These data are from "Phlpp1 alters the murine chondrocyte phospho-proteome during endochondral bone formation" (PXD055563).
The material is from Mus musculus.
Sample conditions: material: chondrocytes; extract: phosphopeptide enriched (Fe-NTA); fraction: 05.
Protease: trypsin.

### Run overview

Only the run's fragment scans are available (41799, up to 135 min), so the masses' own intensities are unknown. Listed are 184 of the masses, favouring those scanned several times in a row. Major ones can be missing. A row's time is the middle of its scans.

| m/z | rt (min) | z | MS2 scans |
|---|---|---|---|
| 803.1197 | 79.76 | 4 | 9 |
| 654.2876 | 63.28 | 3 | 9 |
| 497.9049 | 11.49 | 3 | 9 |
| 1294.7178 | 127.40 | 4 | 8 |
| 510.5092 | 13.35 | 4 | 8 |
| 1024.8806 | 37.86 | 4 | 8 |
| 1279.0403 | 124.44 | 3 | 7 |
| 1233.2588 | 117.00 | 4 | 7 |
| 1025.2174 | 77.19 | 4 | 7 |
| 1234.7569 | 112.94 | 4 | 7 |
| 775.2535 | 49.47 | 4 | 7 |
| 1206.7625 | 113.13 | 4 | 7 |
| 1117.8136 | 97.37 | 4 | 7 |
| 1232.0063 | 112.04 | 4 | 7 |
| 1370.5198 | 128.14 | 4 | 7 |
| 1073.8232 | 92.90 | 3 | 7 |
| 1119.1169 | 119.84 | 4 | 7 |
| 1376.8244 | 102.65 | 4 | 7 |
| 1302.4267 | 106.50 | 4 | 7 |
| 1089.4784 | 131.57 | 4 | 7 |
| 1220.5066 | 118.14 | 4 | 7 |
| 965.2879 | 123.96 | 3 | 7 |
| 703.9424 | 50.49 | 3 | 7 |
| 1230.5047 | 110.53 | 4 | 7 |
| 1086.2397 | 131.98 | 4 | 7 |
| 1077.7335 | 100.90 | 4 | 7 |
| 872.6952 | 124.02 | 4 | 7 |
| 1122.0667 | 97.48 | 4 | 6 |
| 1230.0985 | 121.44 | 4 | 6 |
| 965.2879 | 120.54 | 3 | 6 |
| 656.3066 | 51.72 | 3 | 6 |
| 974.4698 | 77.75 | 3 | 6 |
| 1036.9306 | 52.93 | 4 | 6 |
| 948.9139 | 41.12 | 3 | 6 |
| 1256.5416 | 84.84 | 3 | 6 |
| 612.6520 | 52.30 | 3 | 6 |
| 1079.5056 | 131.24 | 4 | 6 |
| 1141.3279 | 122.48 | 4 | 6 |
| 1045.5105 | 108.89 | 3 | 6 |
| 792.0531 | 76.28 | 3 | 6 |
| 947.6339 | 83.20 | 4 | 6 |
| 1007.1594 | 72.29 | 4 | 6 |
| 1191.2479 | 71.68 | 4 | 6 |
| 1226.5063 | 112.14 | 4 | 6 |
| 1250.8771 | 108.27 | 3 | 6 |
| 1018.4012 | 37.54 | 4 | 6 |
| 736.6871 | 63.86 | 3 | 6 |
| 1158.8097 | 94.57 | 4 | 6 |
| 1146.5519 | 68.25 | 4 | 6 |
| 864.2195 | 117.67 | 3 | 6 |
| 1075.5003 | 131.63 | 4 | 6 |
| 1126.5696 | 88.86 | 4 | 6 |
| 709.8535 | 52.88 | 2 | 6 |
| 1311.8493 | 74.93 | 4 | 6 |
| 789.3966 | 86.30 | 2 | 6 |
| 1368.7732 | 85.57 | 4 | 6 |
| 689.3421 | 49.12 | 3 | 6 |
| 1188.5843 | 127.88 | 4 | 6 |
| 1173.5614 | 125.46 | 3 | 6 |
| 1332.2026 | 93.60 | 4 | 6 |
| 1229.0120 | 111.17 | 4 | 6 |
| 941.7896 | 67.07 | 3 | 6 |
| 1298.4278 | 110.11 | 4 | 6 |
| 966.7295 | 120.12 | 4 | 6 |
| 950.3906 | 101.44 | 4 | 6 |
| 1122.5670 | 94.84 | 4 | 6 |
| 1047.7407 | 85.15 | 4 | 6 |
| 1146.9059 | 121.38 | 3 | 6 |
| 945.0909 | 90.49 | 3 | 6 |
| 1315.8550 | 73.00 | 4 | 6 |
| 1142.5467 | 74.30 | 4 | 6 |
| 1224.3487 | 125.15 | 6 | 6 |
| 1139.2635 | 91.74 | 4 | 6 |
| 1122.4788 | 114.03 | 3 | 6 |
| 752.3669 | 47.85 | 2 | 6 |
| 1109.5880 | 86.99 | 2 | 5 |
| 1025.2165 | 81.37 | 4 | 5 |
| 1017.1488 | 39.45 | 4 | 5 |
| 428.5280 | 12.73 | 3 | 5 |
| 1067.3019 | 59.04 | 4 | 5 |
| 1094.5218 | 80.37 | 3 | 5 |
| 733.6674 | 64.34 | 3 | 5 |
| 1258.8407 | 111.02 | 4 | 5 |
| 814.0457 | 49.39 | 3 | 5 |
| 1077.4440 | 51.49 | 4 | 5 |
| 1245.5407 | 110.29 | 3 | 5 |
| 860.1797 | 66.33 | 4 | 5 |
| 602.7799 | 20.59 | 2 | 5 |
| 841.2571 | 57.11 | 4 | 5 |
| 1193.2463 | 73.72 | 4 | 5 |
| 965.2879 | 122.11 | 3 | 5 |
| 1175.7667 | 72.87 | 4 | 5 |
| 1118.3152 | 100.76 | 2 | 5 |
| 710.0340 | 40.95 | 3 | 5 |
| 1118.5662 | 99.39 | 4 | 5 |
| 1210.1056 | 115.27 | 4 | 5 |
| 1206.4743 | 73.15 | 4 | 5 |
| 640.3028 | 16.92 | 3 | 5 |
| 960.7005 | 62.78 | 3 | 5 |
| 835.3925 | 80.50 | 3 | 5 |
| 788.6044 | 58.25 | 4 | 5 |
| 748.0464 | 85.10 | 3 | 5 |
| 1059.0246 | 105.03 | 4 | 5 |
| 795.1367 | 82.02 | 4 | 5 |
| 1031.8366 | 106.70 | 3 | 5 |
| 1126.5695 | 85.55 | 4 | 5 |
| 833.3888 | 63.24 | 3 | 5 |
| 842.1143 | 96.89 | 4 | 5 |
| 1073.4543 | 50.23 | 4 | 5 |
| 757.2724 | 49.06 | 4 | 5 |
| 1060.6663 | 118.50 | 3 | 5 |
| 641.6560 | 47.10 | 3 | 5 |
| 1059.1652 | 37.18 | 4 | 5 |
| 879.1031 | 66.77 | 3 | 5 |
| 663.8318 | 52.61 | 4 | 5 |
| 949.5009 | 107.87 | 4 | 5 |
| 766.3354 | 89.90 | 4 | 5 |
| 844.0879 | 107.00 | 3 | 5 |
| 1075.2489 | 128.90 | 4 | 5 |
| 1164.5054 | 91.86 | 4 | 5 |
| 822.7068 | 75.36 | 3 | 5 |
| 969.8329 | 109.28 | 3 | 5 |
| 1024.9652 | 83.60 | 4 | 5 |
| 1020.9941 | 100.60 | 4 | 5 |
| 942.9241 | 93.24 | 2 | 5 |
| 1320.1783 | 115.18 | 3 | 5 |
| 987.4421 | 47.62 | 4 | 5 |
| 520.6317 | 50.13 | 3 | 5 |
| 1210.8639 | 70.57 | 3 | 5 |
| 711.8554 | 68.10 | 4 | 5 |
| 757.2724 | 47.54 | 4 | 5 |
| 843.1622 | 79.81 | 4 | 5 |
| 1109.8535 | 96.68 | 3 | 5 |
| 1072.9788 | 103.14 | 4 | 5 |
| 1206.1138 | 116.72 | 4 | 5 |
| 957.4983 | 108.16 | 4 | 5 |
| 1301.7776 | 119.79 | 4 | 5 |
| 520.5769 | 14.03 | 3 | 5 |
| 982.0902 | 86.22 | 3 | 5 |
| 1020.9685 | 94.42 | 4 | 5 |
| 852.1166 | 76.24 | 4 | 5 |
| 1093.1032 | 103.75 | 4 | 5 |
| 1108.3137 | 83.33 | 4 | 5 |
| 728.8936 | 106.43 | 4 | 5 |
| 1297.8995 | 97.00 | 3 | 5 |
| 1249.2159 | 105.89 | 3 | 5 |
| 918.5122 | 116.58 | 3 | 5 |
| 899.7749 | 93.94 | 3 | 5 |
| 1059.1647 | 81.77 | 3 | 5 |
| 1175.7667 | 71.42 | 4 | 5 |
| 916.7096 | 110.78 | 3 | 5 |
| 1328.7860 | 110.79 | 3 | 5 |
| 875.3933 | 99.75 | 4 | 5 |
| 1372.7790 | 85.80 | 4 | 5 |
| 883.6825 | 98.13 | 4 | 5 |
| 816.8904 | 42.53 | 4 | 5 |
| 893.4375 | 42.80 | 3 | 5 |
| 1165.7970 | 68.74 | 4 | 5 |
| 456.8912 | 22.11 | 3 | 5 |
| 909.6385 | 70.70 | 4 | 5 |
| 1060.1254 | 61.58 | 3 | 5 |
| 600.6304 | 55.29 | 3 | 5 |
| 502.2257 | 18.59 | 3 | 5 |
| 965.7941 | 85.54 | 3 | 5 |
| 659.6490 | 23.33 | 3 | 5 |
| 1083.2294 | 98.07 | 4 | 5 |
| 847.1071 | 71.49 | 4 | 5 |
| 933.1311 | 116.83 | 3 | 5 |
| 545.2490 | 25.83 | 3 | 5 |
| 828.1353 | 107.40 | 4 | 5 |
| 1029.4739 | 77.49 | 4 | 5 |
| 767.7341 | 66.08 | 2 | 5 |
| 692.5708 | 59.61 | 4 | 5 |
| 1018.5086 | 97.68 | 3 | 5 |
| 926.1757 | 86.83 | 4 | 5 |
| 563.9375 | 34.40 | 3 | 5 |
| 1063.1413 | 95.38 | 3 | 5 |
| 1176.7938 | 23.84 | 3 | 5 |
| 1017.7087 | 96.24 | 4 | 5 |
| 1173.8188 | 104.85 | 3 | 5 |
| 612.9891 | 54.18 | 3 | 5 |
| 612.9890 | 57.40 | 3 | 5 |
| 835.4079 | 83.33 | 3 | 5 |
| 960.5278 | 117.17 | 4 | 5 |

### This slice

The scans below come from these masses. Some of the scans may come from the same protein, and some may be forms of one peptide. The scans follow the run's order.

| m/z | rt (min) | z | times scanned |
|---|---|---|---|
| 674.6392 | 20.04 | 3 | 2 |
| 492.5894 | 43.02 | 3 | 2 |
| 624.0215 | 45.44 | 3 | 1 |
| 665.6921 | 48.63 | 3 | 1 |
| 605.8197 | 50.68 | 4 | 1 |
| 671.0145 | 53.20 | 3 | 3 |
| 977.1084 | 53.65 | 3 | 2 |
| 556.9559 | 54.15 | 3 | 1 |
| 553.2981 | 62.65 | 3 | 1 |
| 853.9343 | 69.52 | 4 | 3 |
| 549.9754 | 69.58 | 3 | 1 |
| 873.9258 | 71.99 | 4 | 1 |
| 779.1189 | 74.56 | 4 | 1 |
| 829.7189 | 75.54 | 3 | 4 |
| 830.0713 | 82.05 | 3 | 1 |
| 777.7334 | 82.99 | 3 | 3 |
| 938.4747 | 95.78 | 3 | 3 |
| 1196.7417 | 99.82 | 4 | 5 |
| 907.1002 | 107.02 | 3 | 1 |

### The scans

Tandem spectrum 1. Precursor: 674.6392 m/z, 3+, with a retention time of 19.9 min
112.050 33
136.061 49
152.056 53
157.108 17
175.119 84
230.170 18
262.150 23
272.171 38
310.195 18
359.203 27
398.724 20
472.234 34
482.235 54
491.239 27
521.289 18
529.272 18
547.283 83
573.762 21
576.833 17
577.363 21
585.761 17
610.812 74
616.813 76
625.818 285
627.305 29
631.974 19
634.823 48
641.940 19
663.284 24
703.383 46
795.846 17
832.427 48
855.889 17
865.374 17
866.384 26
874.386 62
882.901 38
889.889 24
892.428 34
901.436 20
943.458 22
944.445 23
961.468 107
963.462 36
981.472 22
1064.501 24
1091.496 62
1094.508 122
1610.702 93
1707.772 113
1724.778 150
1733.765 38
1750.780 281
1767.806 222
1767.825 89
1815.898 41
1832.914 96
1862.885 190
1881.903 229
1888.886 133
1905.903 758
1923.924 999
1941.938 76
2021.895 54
Matched peaks: y1+ +R at 175.119 | y2+ +S at 262.150 | y5+ +PST at 547.283 | y6+ +R at 703.383 | y7+ +E at 832.427 | y8+ +E at 961.468 | b3++ +[+304.2071]-TGR at 310.195 | y1-H2O+ at 157.108 | y5-H2O+ at 529.272 | y8-H2O+ at 943.458 | y8-NH3+ at 944.445 | y8-H2O++ at 472.234 | b6-H3PO4+ at 963.462 | b6-H3PO4++ at 482.235 | prec+ at 2021.895
Assignment: [+304.2071]-TGRC[+57.0215]S[+79.9663]DEERPSTSR
Estimated probability: 0.75
Competing matches: [+304.2071]-T[+79.9663]GRC[+57.0215]SDEERPSTSR (0.15)
Too few site-determining ions to place the modification firmly.
From: F-box only protein 38 (Fbxo38, Q8BMI0)

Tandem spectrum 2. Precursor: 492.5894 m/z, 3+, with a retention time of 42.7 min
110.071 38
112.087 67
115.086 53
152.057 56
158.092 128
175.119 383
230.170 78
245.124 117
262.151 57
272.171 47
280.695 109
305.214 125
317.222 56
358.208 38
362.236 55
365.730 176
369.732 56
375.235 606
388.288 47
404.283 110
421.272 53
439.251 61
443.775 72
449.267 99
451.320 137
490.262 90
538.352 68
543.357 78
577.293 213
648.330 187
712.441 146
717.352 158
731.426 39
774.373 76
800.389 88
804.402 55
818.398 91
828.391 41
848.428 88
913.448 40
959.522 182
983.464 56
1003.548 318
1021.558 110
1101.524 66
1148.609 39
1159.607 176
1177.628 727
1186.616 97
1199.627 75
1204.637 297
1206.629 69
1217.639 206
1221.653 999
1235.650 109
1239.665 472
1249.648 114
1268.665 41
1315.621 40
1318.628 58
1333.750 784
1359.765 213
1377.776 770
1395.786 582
Matched peaks: y1+ +R at 175.119 | y2+ +S at 262.151 | y3+ +L at 375.235 | y4+ +D at 490.262 | y5+ +S at 577.293 | y6+ +A at 648.330 | b1+ +[+304.2071]-V at 404.283 | b2++ +R at 280.695 | b7+ at 1101.524 | y1-NH3+ at 158.092 | y2-NH3+ at 245.124 | y3-NH3+ at 358.208 | y7-H3PO4+ at 717.352 | y8-H3PO4+ at 818.398 | b2-NH3+ at 543.357 | b4-H3PO4++ at 365.730 | b7-H3PO4+ at 1003.548 | immonium R-NH3 at 112.087 | intact tag at 305.214
Assignment: [+304.2071]-VRTS[+79.9663]ASDLSR
Estimated probability: 0.95
Competing matches: none
From: Rho GTPase-activating protein 21 (Arhgap21, Q6DFV3)

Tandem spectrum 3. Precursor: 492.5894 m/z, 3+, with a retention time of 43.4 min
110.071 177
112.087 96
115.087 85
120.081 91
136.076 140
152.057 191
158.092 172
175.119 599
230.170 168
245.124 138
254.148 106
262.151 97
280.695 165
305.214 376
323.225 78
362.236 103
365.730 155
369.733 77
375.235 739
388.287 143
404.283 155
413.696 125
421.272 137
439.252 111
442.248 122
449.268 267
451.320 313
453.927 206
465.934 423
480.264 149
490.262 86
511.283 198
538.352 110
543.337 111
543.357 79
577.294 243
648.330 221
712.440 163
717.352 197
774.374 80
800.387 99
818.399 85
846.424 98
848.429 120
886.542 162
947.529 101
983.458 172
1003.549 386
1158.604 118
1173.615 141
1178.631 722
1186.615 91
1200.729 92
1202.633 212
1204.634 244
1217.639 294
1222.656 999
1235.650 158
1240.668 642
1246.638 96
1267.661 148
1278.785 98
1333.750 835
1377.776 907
The same precursor as scan 2. Shared peaks include that scan's b1+, b2++, y1+, y2+, y3+, y4+, y5+ and y6+.
Matched peaks: y1+ +R at 175.119 | y2+ +S at 262.151 | y3+ +L at 375.235 | y4+ +D at 490.262 | y5+ +S at 577.294 | y6+ +A at 648.330 | b1+ +[+304.2071]-V at 404.283 | b2++ +R at 280.695 | y1-NH3+ at 158.092 | y2-NH3+ at 245.124 | y7-H3PO4+ at 717.352 | y8-H3PO4+ at 818.399 | b2-NH3+ at 543.357 | b4-H3PO4++ at 365.730 | b7-H3PO4+ at 1003.549 | immonium R-NH3 at 112.087 | intact tag at 305.214
Assignment: [+304.2071]-VRTS[+79.9663]ASDLSR
Estimated probability: 0.95
Competing matches: [+304.2071]-VRT[+79.9663]SASDLSR (0.05)
Too few site-determining ions to place the modification firmly.
From: Rho GTPase-activating protein 21 (Arhgap21, Q6DFV3)

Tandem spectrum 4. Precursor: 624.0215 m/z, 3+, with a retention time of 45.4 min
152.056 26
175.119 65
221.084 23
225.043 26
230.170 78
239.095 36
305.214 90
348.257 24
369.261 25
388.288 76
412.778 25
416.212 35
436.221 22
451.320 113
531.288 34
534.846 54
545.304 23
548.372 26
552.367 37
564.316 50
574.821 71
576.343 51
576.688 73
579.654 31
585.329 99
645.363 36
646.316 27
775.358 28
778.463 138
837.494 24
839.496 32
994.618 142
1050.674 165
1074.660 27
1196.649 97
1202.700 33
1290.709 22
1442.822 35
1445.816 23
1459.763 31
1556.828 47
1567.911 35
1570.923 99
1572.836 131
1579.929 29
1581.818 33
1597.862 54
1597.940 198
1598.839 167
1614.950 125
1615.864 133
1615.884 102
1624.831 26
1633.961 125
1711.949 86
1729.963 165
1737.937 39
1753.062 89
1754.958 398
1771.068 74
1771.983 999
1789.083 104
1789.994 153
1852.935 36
Matched peaks: y1+ +K[+304.2071] at 451.320 | y2+ +T at 552.367 | y4+ +PE at 778.463 | b1++ +[+304.2071]-K[+304.2071] at 369.261 | b2++ +S at 412.778 | b4-H3PO4+ at 994.618 | intact tag at 305.214
Assignment: [+304.2071]-K[+304.2071]STS[+79.9663]PETK[+304.2071]
Estimated probability: 0.80
Competing matches: [+304.2071]-K[+304.2071]ST[+79.9663]SPETK[+304.2071] (0.05)
Too few site-determining ions to place the modification firmly.
From: Rho GTPase-activating protein 21 (Arhgap21, Q6DFV3)

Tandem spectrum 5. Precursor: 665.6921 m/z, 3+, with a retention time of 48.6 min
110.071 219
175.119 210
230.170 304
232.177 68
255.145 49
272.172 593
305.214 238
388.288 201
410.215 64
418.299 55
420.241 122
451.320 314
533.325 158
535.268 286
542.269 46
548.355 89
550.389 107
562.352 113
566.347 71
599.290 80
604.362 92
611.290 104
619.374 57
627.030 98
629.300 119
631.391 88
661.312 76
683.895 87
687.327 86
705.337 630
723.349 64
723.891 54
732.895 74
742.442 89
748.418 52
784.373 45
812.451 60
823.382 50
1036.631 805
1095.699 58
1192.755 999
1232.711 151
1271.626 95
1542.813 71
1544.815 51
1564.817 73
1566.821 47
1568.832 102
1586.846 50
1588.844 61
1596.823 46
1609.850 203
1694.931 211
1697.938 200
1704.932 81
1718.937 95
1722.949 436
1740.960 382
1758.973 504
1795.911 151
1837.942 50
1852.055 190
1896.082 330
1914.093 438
Matched peaks: y1+ +K[+304.2071] at 451.320 | y2+ +D at 566.347 | y4+ +PK[+304.2071] at 1095.699 | y4++ at 548.355 | y5+ +P at 1192.755 | b1+ +[+304.2071]-D at 420.241 | b2+ +D at 535.268 | y6-H3PO4++ at 631.391 | b4-H3PO4+ at 705.337 | b8-H3PO4++ at 723.891 | int(PPK[+304.2071]D) at 742.442 | intact tag at 305.214
Assignment: [+304.2071]-DDTS[+79.9663]PPK[+304.2071]DK[+304.2071]
Estimated probability: 0.98
Competing matches: none
From: Rho GTPase-activating protein 21 (Arhgap21, Q6DFV3)

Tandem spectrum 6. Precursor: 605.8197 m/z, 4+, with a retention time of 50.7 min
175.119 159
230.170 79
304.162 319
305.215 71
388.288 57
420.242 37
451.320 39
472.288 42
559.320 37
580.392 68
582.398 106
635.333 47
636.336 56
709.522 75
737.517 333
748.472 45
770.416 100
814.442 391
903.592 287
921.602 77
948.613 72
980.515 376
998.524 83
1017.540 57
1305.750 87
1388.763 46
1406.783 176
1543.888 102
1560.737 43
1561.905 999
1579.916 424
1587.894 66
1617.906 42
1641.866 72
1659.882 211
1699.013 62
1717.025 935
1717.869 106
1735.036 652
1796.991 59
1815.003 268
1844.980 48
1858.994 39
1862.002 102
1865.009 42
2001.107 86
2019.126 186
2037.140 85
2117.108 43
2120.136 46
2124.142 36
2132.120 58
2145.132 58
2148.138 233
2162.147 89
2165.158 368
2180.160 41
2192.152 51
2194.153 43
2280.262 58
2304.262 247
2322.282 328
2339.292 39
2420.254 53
Matched peaks: y1+ +R at 175.119 | y2+ +E at 304.162 | y8+ at 1305.750 | b1+ +[+304.2071]-D at 420.242 | b12+ at 2117.108 | y11-H3PO4+ at 1617.906 | b2-NH3+ at 559.320 | b6-H3PO4+ at 1017.540 | b12-H3PO4+ at 2019.126 | prec+ at 2420.254 | intact tag at 305.215
Assignment: [+304.2071]-DRESRS[+79.9663]PFLK[+304.2071]PDER
Estimated probability: 0.80
Competing matches: [+304.2071]-DRES[+79.9663]RSPFLK[+304.2071]PDER (0.10)
Too few site-determining ions to place the modification firmly.
From: Splicing factor, arginine/serine-rich 19 (Scaf1, Q5U4C3)

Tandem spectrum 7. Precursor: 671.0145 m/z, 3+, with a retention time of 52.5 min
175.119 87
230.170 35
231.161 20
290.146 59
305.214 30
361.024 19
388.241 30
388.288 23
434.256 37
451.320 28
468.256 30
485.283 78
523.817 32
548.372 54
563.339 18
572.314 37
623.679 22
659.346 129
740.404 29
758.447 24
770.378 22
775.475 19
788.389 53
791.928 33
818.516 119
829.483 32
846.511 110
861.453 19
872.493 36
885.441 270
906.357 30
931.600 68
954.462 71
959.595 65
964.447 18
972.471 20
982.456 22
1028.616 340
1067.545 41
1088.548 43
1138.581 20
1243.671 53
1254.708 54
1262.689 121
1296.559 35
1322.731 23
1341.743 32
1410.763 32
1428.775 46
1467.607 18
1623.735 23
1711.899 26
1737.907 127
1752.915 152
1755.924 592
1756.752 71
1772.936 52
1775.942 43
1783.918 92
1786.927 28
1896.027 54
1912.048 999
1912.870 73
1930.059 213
Matched peaks: y1+ +R at 175.119 | y5+ at 485.283 | y6+ +S at 572.314 | y7+ +S at 659.346 | y8+ +E at 788.389 | y9+ +P at 885.441 | b1++ +[+304.2071]-R at 231.161 | b4+ +VTN at 775.475 | b4++ at 388.241 | b5+ +A at 846.511 | b6+ +I at 959.595 | y5-NH3+ at 468.256 | y8-H2O+ at 770.378 | y10-H3PO4+ at 954.462 | y11-H3PO4+ at 1067.545 | y12-H3PO4+ at 1138.581 | b4-NH3+ at 758.447 | b5-NH3+ at 829.483 | b7-H3PO4+ at 1028.616 | b8-H3PO4++ at 563.339 | b9-H3PO4+ at 1254.708 | b10-H3PO4+ at 1341.743 | b11-H3PO4+ at 1428.775 | b13-H3PO4++ at 791.928 | a5+ at 818.516 | a6+ at 931.600 | intact tag at 305.214
Assignment: [+304.2071]-RVTNAIS[+79.9663]PESSPGVGR
Estimated probability: 0.99
Competing matches: none
From: Pericentriolar material 1 protein (Pcm1, Q9R0L6)

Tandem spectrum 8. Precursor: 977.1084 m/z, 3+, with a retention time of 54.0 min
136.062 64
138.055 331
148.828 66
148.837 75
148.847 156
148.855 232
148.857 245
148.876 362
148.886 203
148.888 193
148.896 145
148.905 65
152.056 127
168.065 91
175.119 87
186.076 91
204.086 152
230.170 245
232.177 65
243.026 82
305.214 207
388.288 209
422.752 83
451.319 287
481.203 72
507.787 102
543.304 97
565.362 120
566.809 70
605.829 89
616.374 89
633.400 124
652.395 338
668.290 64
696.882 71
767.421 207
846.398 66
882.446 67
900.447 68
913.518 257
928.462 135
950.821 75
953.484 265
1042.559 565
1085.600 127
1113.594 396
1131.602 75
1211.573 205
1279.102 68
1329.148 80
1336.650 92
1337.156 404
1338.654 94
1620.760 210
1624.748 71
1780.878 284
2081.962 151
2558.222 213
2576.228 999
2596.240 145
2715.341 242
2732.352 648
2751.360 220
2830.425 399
Matched peaks: y1+ +K[+304.2071] at 451.319 | y2+ +N at 565.362 | y3+ +S at 652.395 | y4+ +D at 767.421 | y5+ +D at 882.446 | y6+ +A at 953.484 | b3+ +[+304.2071]-TAR at 633.400 | b5++ +PN at 422.752 | b8+ +S[+79.9663]EA at 1211.573 | y13-H3PO4+ at 1620.760 | y14-H3PO4++ at 846.398 | b3-NH3+ at 616.374 | b6-H3PO4+ at 913.518 | b7-H3PO4+ at 1042.559 | b8-H3PO4+ at 1113.594 | b9-H3PO4++ at 605.829 | intact tag at 305.214
Assignment: [+304.2071]-TARPNS[+79.9663]EAPLS[+79.9663]GSEDADDSNK[+304.2071]
Estimated probability: 0.55
Competing matches: [+304.2071]-TARPNS[+79.9663]EAPLSGS[+79.9663]EDADDSNK[+304.2071] (0.45)
Too few site-determining ions to place the modification firmly.
From: Eukaryotic translation initiation factor 5B (Eif5b, Q05D44)

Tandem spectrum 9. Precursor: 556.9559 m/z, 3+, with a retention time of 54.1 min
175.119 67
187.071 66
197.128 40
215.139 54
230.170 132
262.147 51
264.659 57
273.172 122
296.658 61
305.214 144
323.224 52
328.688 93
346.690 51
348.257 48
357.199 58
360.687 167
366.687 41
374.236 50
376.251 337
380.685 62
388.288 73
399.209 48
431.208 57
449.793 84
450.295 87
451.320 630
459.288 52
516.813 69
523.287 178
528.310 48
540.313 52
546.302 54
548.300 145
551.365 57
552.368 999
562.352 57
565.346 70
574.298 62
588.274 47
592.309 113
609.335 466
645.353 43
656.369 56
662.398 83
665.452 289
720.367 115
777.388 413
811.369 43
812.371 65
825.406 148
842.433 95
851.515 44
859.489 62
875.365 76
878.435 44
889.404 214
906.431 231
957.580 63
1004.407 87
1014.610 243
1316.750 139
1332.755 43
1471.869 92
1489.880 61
Matched peaks: y1+ +K[+304.2071] at 451.320 | y2+ +T at 552.368 | y3+ +I at 665.452 | y5+ +GE at 851.515 | b1+ +[+304.2071]-A at 376.251 | b2+ +M[+15.9949] at 523.287 | b5+ +S[+79.9663]QG at 875.365 | b6+ +E at 1004.407 | b2-CH4SO+ at 459.288 | b3-H3PO4+ at 592.309 | b4-H3PO4+ at 720.367 | b5-H3PO4+ at 777.388 | b5-CH4SO+ at 811.369 | b6-H3PO4+ at 906.431 | a1+ at 348.257 | int(GE) at 187.071 | int(IT-H2O) at 197.128 | int(IT) at 215.139 | intact tag at 305.214
Assignment: [+304.2071]-AM[+15.9949]S[+79.9663]QGEITK[+304.2071]
Estimated probability: 0.99
Competing matches: none
From: Unconventional myosin-IXa (Myo9a, Q8C170)

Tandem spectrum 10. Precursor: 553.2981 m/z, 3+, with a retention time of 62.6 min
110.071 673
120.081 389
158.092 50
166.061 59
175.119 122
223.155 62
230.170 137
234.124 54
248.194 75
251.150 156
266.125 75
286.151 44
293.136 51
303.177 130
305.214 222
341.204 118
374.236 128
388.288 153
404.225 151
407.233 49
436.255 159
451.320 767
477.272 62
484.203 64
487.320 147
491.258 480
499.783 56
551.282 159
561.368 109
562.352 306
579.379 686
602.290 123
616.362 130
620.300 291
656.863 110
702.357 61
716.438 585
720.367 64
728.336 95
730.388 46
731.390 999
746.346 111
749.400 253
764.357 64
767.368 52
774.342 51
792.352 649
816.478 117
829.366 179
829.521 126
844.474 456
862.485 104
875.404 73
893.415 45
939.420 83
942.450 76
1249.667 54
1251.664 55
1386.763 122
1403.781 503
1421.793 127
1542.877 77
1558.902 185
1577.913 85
Matched peaks: y1+ +K[+304.2071] at 451.320 | y2+ +Q at 579.379 | y3+ +H at 716.438 | y4+ +L at 829.521 | b4+ at 829.366 | b5+ +L at 942.450 | y2-H2O+ at 561.368 | y2-NH3+ at 562.352 | b2-H3PO4+ at 487.320 | b3-H3PO4+ at 616.362 | b4-H3PO4+ at 731.390 | b5-H3PO4+ at 844.474 | int(LH-CO) at 223.155 | int(LH) at 251.150 | int(HQ) at 266.125 | immonium H at 110.071 | intact tag at 305.214
Assignment: [+304.2071]-S[+79.9663]LEDLHQK[+304.2071]
Estimated probability: 0.99
Competing matches: none
From: Unconventional myosin-IXa (Myo9a, Q8C170)

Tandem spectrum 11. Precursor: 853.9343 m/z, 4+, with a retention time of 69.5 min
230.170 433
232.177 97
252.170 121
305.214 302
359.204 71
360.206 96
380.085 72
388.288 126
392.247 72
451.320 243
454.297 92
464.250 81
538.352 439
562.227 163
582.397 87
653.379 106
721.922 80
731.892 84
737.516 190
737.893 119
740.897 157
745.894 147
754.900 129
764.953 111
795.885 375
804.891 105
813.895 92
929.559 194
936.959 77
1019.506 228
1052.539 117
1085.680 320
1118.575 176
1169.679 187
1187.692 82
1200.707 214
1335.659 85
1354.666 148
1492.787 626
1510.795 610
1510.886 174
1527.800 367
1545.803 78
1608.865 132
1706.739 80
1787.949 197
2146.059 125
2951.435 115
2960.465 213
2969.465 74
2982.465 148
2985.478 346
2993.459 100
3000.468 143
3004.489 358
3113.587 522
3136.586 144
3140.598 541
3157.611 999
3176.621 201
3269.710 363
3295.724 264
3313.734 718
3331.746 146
Matched peaks: y1+ +K[+304.2071] at 451.320 | y2+ +S at 538.352 | y3+ +D at 653.379 | y4+ +K[+304.2071] at 1085.680 | y5+ +D at 1200.707 | y7++ +LE at 721.922 | y10+ +SEE at 1787.949 | y13+ +END at 2146.059 | b1+ +[+304.2071]-K[+304.2071] at 737.516 | b3-H3PO4++ at 454.297 | b5-H3PO4+ at 1169.679 | b8-H3PO4+ at 1527.800 | b11-H3PO4++ at 936.959 | intact tag at 305.214
Assignment: [+304.2071]-K[+304.2071]TS[+79.9663]FDENDSEELEDK[+304.2071]DSK[+304.2071]
Estimated probability: 0.80
Competing matches: [+304.2071]-K[+304.2071]T[+79.9663]SFDENDSEELEDK[+304.2071]DSK[+304.2071] (0.15)
Too few site-determining ions to place the modification firmly.
From: Eukaryotic translation initiation factor 5B (Eif5b, Q05D44)

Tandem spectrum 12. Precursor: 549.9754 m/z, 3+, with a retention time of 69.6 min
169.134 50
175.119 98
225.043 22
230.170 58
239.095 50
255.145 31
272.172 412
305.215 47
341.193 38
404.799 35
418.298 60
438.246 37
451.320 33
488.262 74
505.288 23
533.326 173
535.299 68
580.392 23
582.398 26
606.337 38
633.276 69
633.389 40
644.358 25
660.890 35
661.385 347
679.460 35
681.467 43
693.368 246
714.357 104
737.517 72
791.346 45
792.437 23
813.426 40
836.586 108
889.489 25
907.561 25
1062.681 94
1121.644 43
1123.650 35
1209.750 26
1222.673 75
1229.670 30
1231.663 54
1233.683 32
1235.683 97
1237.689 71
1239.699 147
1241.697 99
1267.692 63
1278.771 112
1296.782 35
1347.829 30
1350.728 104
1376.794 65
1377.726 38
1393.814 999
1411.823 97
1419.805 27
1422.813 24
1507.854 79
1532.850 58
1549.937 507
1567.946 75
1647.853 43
Matched peaks: y1+ +R at 175.119 | y2+ +P at 272.172 | b1+ +[+304.2071]-K[+304.2071] at 737.517 | b2+ +V at 836.586 | b4+ +PE at 1062.681 | b5+ +F at 1209.750 | y2-NH3+ at 255.145 | y3-H3PO4+ at 341.193 | y4-H3PO4+ at 488.262 | y6-H3PO4+ at 714.357 | y7-H3PO4+ at 813.426 | b6-H3PO4+ at 1278.771 | intact tag at 305.215
Assignment: [+304.2071]-K[+304.2071]VPEFS[+79.9663]PR
Estimated probability: 0.99
Competing matches: none
From: Structure-specific endonuclease subunit SLX4 (Slx4, Q6P1D7)

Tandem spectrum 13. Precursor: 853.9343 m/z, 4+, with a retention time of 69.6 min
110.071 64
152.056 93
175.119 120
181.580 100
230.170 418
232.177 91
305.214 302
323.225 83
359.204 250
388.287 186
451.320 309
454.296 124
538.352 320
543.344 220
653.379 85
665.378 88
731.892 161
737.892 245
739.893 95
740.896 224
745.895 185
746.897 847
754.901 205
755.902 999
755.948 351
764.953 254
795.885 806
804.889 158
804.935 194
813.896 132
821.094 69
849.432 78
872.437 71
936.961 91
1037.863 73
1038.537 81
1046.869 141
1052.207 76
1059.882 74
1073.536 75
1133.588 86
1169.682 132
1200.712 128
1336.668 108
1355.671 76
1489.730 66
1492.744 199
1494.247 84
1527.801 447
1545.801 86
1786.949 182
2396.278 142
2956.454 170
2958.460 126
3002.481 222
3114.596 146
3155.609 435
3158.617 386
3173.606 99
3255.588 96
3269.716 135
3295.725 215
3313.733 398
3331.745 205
Matched peaks: y1+ +K[+304.2071] at 451.320 | y2+ +S at 538.352 | y3+ +D at 653.379 | y4++ +K[+304.2071] at 543.344 | y5+ +D at 1200.712 | y6++ +E at 665.378 | y13++ at 1073.536 | b3-H3PO4++ at 454.296 | b5-H3PO4+ at 1169.682 | b7-H2O+ at 1492.744 | b8-H3PO4+ at 1527.801 | b10-H3PO4++ at 872.437 | b11-H3PO4++ at 936.961 | prec-H2O++++ at 849.432 | intact tag at 305.214
Assignment: [+304.2071]-K[+304.2071]TS[+79.9663]FDENDSEELEDK[+304.2071]DSK[+304.2071]
Estimated probability: 0.80
Competing matches: [+304.2071]-K[+304.2071]T[+79.9663]SFDENDSEELEDK[+304.2071]DSK[+304.2071] (0.20)
Too few site-determining ions to place the modification firmly.
From: Eukaryotic translation initiation factor 5B (Eif5b, Q05D44)

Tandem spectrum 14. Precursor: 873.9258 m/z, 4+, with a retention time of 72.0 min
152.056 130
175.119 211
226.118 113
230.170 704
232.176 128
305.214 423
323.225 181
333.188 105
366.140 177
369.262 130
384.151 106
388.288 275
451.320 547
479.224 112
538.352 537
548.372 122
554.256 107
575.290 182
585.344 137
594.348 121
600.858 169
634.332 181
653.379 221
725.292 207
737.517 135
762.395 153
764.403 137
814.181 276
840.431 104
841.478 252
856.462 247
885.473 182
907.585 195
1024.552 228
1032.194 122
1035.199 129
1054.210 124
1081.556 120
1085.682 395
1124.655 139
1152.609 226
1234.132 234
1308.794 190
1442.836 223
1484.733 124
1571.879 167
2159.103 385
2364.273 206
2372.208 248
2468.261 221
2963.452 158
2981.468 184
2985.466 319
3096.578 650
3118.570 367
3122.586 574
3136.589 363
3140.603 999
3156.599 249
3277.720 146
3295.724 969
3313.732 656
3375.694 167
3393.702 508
Matched peaks: y1+ +K[+304.2071] at 451.320 | y2+ +S at 538.352 | y3+ +D at 653.379 | y4+ +K[+304.2071] at 1085.682 | y5++ +D at 600.858 | y7+ +LE at 1442.836 | y8+ +E at 1571.879 | b1+ +[+304.2071]-K[+304.2071] at 737.517 | b1++ at 369.262 | b5++ at 634.332 | y10-H3PO4++ at 885.473 | b3-H3PO4+ at 907.585 | b5-H3PO4++ at 585.344 | b8-H3PO4++ at 764.403 | intact tag at 305.214
Assignment: [+304.2071]-K[+304.2071]TS[+79.9663]FDENDS[+79.9663]EELEDK[+304.2071]DSK[+304.2071]
Estimated probability: 0.80
Competing matches: [+304.2071]-K[+304.2071]T[+79.9663]SFDENDS[+79.9663]EELEDK[+304.2071]DSK[+304.2071] (0.15)
Too few site-determining ions to place the modification firmly.
From: Eukaryotic translation initiation factor 5B (Eif5b, Q05D44)

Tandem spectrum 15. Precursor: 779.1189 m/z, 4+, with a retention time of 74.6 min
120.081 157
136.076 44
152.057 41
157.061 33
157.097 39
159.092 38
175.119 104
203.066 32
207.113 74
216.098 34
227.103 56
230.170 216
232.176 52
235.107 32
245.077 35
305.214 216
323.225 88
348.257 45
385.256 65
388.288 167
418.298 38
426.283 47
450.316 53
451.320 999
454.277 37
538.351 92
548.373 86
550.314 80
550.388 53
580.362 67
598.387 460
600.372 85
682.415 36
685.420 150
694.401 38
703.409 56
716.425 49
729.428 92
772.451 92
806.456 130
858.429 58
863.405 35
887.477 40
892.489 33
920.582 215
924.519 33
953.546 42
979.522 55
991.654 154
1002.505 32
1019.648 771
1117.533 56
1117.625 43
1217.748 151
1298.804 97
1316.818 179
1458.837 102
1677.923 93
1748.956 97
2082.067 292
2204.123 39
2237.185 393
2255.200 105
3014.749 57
Matched peaks: y1+ +K[+304.2071] at 451.320 | y2+ +F at 598.387 | y3+ +S at 685.420 | y4+ +S at 772.451 | y5+ +D at 887.477 | y6+ +D at 1002.505 | y7+ +D at 1117.533 | b2++ +[+304.2071]-NK[+304.2071] at 426.283 | b4+ +S[+79.9663]V at 1117.625 | b3-H3PO4+ at 920.582 | b4-H3PO4+ at 1019.648 | b4-H2O++ at 550.314 | b6-H3PO4+ at 1217.748 | b7-H3PO4+ at 1316.818 | b8-H3PO4++ at 716.425 | int(DS) at 203.066 | int(SF-CO) at 207.113 | int(SF) at 235.107 | int(ED) at 245.077 | immonium F at 120.081 | intact tag at 305.214
Assignment: [+304.2071]-NK[+304.2071]S[+79.9663]VPTVDS[+79.9663]GNEDDDSSFK[+304.2071]
Estimated probability: 0.99
Competing matches: none
From: Eukaryotic translation initiation factor 5B (Eif5b, Q05D44)

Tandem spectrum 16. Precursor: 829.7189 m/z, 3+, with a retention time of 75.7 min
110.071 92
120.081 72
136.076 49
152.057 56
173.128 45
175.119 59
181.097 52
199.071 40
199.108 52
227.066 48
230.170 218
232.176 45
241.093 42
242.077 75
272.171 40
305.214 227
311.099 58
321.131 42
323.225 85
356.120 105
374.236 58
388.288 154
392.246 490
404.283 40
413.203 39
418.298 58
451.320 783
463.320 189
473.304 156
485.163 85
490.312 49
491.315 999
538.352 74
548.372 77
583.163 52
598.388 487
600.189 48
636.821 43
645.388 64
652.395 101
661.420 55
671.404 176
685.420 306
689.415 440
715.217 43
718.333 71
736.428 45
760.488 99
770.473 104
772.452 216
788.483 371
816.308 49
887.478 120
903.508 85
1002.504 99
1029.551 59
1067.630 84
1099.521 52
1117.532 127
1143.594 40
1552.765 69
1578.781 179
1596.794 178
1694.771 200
Relative to scan 15, this peptide measures about 626.31 Da lighter. Recurring here: that scan's y1+, y2+, y3+, y4+, y5+, y6+ and y7+. Moved by the same mass: that scan's b4+ to 491.315 (b2+ here).
Matched peaks: y1+ +K[+304.2071] at 451.320 | y2+ +F at 598.388 | y3+ +S at 685.420 | y4+ +S at 772.452 | y5+ +D at 887.478 | y6+ +D at 1002.504 | y7+ +D at 1117.532 | b1+ +[+304.2071]-S at 392.246 | b2+ +V at 491.315 | b4+ +PT at 689.415 | b5+ +V at 788.483 | b6+ +D at 903.508 | y7-H2O+ at 1099.521 | b2-H2O+ at 473.304 | b4-H2O+ at 671.404 | b5-H2O+ at 770.473 | b8-H3PO4+ at 1029.551 | b9-H3PO4+ at 1143.594 | a2+ at 463.320 | a4+ at 661.420 | a5+ at 760.488 | int(PT-H2O) at 181.097 | int(PT) at 199.108 | int(PTVD) at 413.203 | immonium F at 120.081 | intact tag at 305.214
Assignment: [+304.2071]-SVPTVDS[+79.9663]GNEDDDSSFK[+304.2071]
Estimated probability: 0.99
Competing matches: none
From: Eukaryotic translation initiation factor 5B (Eif5b, Q05D44)

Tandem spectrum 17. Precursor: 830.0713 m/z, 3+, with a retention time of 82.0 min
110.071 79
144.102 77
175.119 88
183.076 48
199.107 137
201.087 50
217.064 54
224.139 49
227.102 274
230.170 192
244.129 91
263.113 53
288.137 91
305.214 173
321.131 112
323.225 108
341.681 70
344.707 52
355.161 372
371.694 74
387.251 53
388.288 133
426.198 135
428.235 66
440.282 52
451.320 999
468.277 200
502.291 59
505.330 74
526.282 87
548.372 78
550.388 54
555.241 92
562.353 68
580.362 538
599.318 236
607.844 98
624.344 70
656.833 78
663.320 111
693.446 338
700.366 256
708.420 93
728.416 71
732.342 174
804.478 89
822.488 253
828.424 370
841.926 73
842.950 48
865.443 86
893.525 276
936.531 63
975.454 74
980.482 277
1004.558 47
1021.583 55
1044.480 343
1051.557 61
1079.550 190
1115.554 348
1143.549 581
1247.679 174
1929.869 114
Matched peaks: y1+ +K[+304.2071] at 451.320 | y2+ +E at 580.362 | y3+ +L at 693.446 | y4+ +E at 822.488 | y5+ +A at 893.525 | y6+ +Q at 1021.583 | y8+ +PE at 1247.679 | y8++ at 624.344 | b1+ +[+304.2071]-Y at 468.277 | b2+ +M at 599.318 | b3+ +T at 700.366 | b4+ +Q at 828.424 | b5+ +M[+15.9949] at 975.454 | y2-H2O+ at 562.353 | y4-H2O+ at 804.478 | y6-NH3+ at 1004.558 | y6-H2O++ at 502.291 | b6-H3PO4+ at 1044.480 | b7-H3PO4+ at 1143.549 | a1+ at 440.282 | int(AE-H2O) at 183.076 | int(PE-CO) at 199.107 | int(AE) at 201.087 | int(PE) at 227.102 | int(PEQ) at 355.161 | int(PEQA) at 426.198 | int(PEQAE) at 555.241 | intact tag at 305.214
Assignment: [+304.2071]-YMTQM[+15.9949]S[+79.9663]VPEQAELEK[+304.2071]
Estimated probability: 0.99
Competing matches: none
From: Pericentriolar material 1 protein (Pcm1, Q9R0L6)

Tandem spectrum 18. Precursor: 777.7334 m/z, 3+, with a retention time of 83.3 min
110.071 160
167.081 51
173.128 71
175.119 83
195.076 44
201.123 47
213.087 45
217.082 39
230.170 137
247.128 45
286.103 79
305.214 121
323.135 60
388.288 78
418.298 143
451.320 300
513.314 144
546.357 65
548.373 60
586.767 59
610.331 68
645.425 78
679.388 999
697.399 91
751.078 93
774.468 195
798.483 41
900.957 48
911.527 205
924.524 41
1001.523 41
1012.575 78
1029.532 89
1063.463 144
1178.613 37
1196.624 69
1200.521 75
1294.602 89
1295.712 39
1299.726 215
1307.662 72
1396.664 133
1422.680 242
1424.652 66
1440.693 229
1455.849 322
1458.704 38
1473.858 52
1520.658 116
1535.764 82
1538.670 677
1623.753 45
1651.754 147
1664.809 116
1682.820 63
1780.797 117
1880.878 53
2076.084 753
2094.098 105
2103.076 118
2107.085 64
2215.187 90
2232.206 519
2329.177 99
Matched peaks: none made
Assignment: unidentified

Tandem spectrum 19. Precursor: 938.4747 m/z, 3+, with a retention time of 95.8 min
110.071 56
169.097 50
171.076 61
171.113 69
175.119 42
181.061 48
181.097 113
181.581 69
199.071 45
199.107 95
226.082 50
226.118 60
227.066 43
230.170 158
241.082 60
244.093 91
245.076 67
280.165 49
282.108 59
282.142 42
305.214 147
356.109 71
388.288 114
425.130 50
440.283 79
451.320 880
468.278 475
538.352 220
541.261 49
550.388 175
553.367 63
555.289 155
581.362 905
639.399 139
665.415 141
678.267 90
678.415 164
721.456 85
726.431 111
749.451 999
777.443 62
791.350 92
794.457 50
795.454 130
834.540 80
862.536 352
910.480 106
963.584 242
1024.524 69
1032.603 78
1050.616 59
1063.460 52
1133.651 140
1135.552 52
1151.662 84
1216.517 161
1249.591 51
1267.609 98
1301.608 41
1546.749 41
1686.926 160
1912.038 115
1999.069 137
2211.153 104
Matched peaks: y1+ +K[+304.2071] at 451.320 | y2+ +S at 538.352 | y3+ +T at 639.399 | y4+ +S at 726.431 | b1+ +[+304.2071]-Y at 468.278 | b2+ +L at 581.362 | b3+ +P at 678.415 | b4+ +A at 749.451 | b5+ +I at 862.536 | b6+ +T at 963.584 | b7+ +S at 1050.616 | b8+ +T at 1151.662 | y5-H3PO4+ at 795.454 | y6-H3PO4+ at 910.480 | y7-H3PO4+ at 1024.524 | y9-H3PO4+ at 1267.609 | b7-H2O+ at 1032.603 | b8-H2O+ at 1133.651 | a1+ at 440.283 | a2+ at 553.367 | a4+ at 721.456 | a5+ at 834.540 | int(PA) at 169.097 | int(TP-CO) at 171.113 | int(TP-H2O) at 181.097 | int(TP) at 199.107 | int(NE-H2O) at 226.082 | int(NE) at 244.093 | int(PTVNE) at 541.261 | intact tag at 305.214
Assignment: [+304.2071]-YLPAITSTPTVNENDS[+79.9663]STSK[+304.2071]
Estimated probability: 0.95
Competing matches: [+304.2071]-YLPAITSTPTVNENDSS[+79.9663]TSK[+304.2071] (0.05)
Too few site-determining ions to place the modification firmly.
From: Pericentriolar material 1 protein (Pcm1, Q9R0L6)

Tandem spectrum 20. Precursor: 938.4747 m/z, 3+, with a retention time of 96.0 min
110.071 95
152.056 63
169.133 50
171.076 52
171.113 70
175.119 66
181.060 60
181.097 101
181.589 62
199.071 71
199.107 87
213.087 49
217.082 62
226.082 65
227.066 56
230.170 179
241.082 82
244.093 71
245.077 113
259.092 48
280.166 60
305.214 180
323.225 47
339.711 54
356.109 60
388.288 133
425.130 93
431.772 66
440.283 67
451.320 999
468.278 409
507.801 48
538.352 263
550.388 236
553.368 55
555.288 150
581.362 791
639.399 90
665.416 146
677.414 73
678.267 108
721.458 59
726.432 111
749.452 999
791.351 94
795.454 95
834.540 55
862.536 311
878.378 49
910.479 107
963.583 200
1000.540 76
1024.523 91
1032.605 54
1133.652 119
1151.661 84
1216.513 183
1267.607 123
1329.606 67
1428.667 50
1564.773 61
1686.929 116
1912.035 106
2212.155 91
Same precursor as scan 19 and at about the same time. Recurring here: that scan's b4+, b5+, b6+, b8+, y1+, y2+, y3+ and y4+.
Matched peaks: y1+ +K[+304.2071] at 451.320 | y2+ +S at 538.352 | y3+ +T at 639.399 | y4+ +S at 726.432 | b1+ +[+304.2071]-Y at 468.278 | b2+ +L at 581.362 | b4+ +PA at 749.452 | b5+ +I at 862.536 | b6+ +T at 963.583 | b8+ +ST at 1151.661 | y5-H3PO4+ at 795.454 | y6-H3PO4+ at 910.479 | y7-H3PO4+ at 1024.523 | y9-H3PO4+ at 1267.607 | y12-H3PO4+ at 1564.773 | b7-H2O+ at 1032.605 | b8-H2O+ at 1133.652 | a1+ at 440.283 | a2+ at 553.368 | a4+ at 721.458 | a5+ at 834.540 | int(TP-CO) at 171.113 | int(TP-H2O) at 181.097 | int(TP) at 199.107 | int(NE-H2O) at 226.082 | int(NE) at 244.093 | intact tag at 305.214
Assignment: [+304.2071]-YLPAITSTPTVNENDS[+79.9663]STSK[+304.2071]
Estimated probability: 0.95
Competing matches: none
From: Pericentriolar material 1 protein (Pcm1, Q9R0L6)

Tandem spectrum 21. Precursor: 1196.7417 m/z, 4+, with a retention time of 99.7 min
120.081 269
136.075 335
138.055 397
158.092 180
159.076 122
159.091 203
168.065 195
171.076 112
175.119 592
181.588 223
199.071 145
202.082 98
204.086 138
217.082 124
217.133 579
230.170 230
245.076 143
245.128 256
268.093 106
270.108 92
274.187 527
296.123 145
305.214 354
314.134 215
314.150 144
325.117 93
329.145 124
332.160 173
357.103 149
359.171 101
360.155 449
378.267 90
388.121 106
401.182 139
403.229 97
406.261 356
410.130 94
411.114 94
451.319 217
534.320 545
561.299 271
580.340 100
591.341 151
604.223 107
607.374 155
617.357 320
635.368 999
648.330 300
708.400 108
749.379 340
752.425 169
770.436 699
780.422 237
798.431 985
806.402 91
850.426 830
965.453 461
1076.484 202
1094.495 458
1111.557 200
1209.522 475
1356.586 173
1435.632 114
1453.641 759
Matched peaks: y1+ +R at 175.119 | y2+ +V at 274.187 | y3+ +E at 403.229 | y5+ +GT at 561.299 | y6+ +S at 648.330 | y7+ +T at 749.379 | y8+ +T at 850.426 | y9+ +D at 965.453 | y10+ +E at 1094.495 | y11+ +D at 1209.522 | y12+ +F at 1356.586 | y13+ +P at 1453.641 | b1+ +[+304.2071]-T at 406.261 | b2+ +Q at 534.320 | b3+ +T at 635.368 | b4+ +Y at 798.431 | b7+ +PTD at 1111.557 | y1-NH3+ at 158.092 | y10-H2O+ at 1076.484 | y13-H2O+ at 1435.632 | b3-H2O+ at 617.357 | b4-H2O+ at 780.422 | a1+ at 378.267 | a3+ at 607.374 | a4+ at 770.436 | int(GT) at 159.076 | int(TD-H2O) at 199.071 | int(SN) at 202.082 | int(TD) at 217.082 | int(PF-CO) at 217.133 | int(DE) at 245.076 | int(PF) at 245.128 | int(PTD-H2O) at 296.123 | int(PTD) at 314.134 | int(PFS-H2O) at 314.150 | int(PFS) at 332.160 | int(NPF) at 359.171 | int(PFD) at 360.155 | int(PFDED) at 604.223 | immonium F at 120.081 | immonium Y at 136.075 | immonium W at 159.091 | intact tag at 305.214
Assignment: [+304.2071]-TQTYPTDWS[+79.9663]DDESNNPFSSTDANGDSNPFDEDTTSGTEVR
Estimated probability: 0.25
Competing matches: [+304.2071]-TQTYPTDWSDDESNNPFSSTDANGDS[+79.9663]NPFDEDTTSGTEVR (0.15); [+304.2071]-TQTYPTDWSDDES[+79.9663]NNPFSSTDANGDSNPFDEDTTSGTEVR (0.15); [+304.2071]-TQTYPTDWSDDESNNPFS[+79.9663]STDANGDSNPFDEDTTSGTEVR (0.10); anything else (0.35)
Too few site-determining ions to place the modification firmly.
From: Protein kinase C and casein kinase substrate in neurons protein 2 (Pacsin2, Q9WVE8), if the peptide is right

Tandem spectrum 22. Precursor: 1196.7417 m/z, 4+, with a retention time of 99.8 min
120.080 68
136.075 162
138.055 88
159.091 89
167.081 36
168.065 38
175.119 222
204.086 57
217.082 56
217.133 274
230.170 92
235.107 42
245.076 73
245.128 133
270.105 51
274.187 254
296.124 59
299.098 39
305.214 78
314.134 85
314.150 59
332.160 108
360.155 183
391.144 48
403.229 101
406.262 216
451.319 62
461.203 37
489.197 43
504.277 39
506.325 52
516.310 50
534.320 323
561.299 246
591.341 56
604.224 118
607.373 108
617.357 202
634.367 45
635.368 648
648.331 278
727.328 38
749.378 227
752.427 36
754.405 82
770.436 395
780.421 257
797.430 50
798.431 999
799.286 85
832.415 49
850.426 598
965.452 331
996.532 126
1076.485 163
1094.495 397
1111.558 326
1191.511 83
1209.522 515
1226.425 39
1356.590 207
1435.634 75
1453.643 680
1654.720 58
Matched peaks: y1+ +R at 175.119 | y2+ +V at 274.187 | y3+ +E at 403.229 | y4+ +T at 504.277 | y5+ +G at 561.299 | y6+ +S at 648.331 | y7+ +T at 749.378 | y8+ +T at 850.426 | y9+ +D at 965.452 | y10+ +E at 1094.495 | y11+ +D at 1209.522 | y12+ +F at 1356.590 | y13+ +P at 1453.643 | y13++ at 727.328 | y15+ +SN at 1654.720 | b1+ +[+304.2071]-T at 406.262 | b2+ +Q at 534.320 | b3+ +T at 635.368 | b4+ +Y at 798.431 | b6+ +PT at 996.532 | b7+ +D at 1111.558 | y8-H2O+ at 832.415 | y10-H2O+ at 1076.485 | y11-H2O+ at 1191.511 | y13-H2O+ at 1435.634 | b2-H2O+ at 516.310 | b3-H2O+ at 617.357 | b4-H2O+ at 780.421 | a2+ at 506.325 | a3+ at 607.373 | a4+ at 770.436 | int(TD) at 217.082 | int(PF-CO) at 217.133 | int(FS) at 235.107 | int(DE) at 245.076 | int(PF) at 245.128 | int(PTD-H2O) at 296.124 | int(PTD) at 314.134 | int(PFS-H2O) at 314.150 | int(PFS) at 332.160 | int(PFD) at 360.155 | int(SSTD) at 391.144 | int(PFDE) at 489.197 | int(PFDED) at 604.224 | immonium F at 120.080 | immonium Y at 136.075 | immonium W at 159.091 | intact tag at 305.214
Assignment: [+304.2071]-TQTYPTDWS[+79.9663]DDESNNPFSSTDANGDSNPFDEDTTSGTEVR
Estimated probability: 0.30
Competing matches: [+304.2071]-TQTYPTDWSDDESNNPFS[+79.9663]STDANGDSNPFDEDTTSGTEVR (0.20); [+304.2071]-TQTYPTDWSDDES[+79.9663]NNPFSSTDANGDSNPFDEDTTSGTEVR (0.20); [+304.2071]-TQTYPTDWSDDESNNPFSS[+79.9663]TDANGDSNPFDEDTTSGTEVR (0.20); anything else (0.10)
Too few site-determining ions to place the modification firmly.
From: Protein kinase C and casein kinase substrate in neurons protein 2 (Pacsin2, Q9WVE8)

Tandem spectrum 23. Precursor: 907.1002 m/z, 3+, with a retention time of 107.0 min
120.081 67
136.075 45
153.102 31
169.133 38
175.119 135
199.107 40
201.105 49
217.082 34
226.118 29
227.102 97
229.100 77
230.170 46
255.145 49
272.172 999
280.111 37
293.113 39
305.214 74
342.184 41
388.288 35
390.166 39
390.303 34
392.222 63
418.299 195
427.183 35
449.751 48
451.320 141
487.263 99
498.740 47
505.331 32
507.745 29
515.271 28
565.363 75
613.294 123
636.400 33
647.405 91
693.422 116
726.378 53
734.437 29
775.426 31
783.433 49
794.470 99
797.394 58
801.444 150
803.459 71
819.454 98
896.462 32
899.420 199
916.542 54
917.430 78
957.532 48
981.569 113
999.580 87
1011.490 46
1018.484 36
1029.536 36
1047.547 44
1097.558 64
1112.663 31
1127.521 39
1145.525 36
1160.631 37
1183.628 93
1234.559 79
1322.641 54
Matched peaks: y1+ +R at 175.119 | y2+ +P at 272.172 | y5+ +PED at 613.294 | y6+ +L at 726.378 | y8+ +YE at 1018.484 | y10+ +SE at 1234.559 | b1+ +[+304.2071]-L at 418.299 | b2+ +S at 505.331 | b6+ at 917.430 | b8+ +PM at 1145.525 | y2-NH3+ at 255.145 | b6-H3PO4+ at 819.454 | b6-H2O+ at 899.420 | b8-H3PO4+ at 1047.547 | b8-H2O+ at 1127.521 | b9-H3PO4+ at 1160.631 | a1+ at 390.303 | int(TP) at 199.107 | int(PM-CO) at 201.105 | int(SE) at 217.082 | int(PE) at 227.102 | int(PM) at 229.100 | int(EY) at 293.113 | int(PML) at 342.184 | immonium Y at 136.075 | intact tag at 305.214
Assignment: [+304.2071]-LSS[+79.9663]SGTPMLAGVSEYELPEDPR
Estimated probability: 0.50
Competing matches: [+304.2071]-LSSS[+79.9663]GTPMLAGVSEYELPEDPR (0.40)
Too few site-determining ions to place the modification firmly.
From: Fibroblast growth factor receptor 1 (Fgfr1, P16092)

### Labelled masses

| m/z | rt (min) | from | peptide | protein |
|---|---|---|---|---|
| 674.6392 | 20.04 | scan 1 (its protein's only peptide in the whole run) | [+304.2071]-TGRC[+57.0215]S[+79.9663]DEERPSTSR (site uncertain) | Fbxo38 (rests on one peptide) |
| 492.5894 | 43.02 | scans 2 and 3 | [+304.2071]-VRTS[+79.9663]ASDLSR | Arhgap21 |
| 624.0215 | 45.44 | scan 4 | [+304.2071]-K[+304.2071]STS[+79.9663]PETK[+304.2071] (site uncertain) | Arhgap21 |
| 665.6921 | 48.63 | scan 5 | [+304.2071]-DDTS[+79.9663]PPK[+304.2071]DK[+304.2071] | Arhgap21 |
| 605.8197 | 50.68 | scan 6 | [+304.2071]-DRESRS[+79.9663]PFLK[+304.2071]PDER (site uncertain) | Scaf1 |
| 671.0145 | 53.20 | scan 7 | [+304.2071]-RVTNAIS[+79.9663]PESSPGVGR | Pcm1 |
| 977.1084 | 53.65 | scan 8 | [+304.2071]-TARPNS[+79.9663]EAPLS[+79.9663]GSEDADDSNK[+304.2071] (site uncertain) | Eif5b |
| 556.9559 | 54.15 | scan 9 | [+304.2071]-AM[+15.9949]S[+79.9663]QGEITK[+304.2071] | Myo9a |
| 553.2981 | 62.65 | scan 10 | [+304.2071]-S[+79.9663]LEDLHQK[+304.2071] | Myo9a |
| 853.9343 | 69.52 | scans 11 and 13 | [+304.2071]-K[+304.2071]TS[+79.9663]FDENDSEELEDK[+304.2071]DSK[+304.2071] (site uncertain) | Eif5b |
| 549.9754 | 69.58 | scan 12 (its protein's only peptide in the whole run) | [+304.2071]-K[+304.2071]VPEFS[+79.9663]PR | Slx4 (rests on one peptide) |
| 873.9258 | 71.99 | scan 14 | [+304.2071]-K[+304.2071]TS[+79.9663]FDENDS[+79.9663]EELEDK[+304.2071]DSK[+304.2071] (site uncertain) | Eif5b |
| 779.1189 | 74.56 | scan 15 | [+304.2071]-NK[+304.2071]S[+79.9663]VPTVDS[+79.9663]GNEDDDSSFK[+304.2071] | Eif5b |
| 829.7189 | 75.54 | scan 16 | [+304.2071]-SVPTVDS[+79.9663]GNEDDDSSFK[+304.2071] | Eif5b |
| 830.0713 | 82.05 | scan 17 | [+304.2071]-YMTQM[+15.9949]S[+79.9663]VPEQAELEK[+304.2071] | Pcm1 |
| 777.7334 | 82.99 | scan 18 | unlabelled | - |
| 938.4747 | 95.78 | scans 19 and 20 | [+304.2071]-YLPAITSTPTVNENDS[+79.9663]STSK[+304.2071] | Pcm1 |
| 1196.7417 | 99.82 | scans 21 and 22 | [+304.2071]-TQTYPTDWS[+79.9663]DDESNNPFSSTDANGDSNPFDEDTTSGTEVR (site uncertain) | Pacsin2 |
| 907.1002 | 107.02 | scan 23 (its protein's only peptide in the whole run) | [+304.2071]-LSS[+79.9663]SGTPMLAGVSEYELPEDPR (site uncertain) | Fgfr1 (rests on one peptide) |

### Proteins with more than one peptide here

- Scans 2, 3, 4 and 5: 3 peptides of Rho GTPase-activating protein 21 (Arhgap21, Q6DFV3). These scans cover residues 1106-1114, 1552-1559 and 1845-1854 of its 1945 residues.
- Scans 7, 17, 19 and 20: 3 peptides of Pericentriolar material 1 protein (Pcm1, Q9R0L6). These scans cover residues 59-74, 88-102 and 786-805 of its 2025 residues.
- Scans 8, 11, 13, 14, 15 and 16: 4 peptides of Eukaryotic translation initiation factor 5B (Eif5b, Q05D44). These scans cover residues 106-123, 127-147 and 207-225 of its 1216 residues.
- Scans 9 and 10: 2 peptides of Unconventional myosin-IXa (Myo9a, Q8C170). These scans cover residues 1259-1266 and 1734-1742 of its 2542 residues.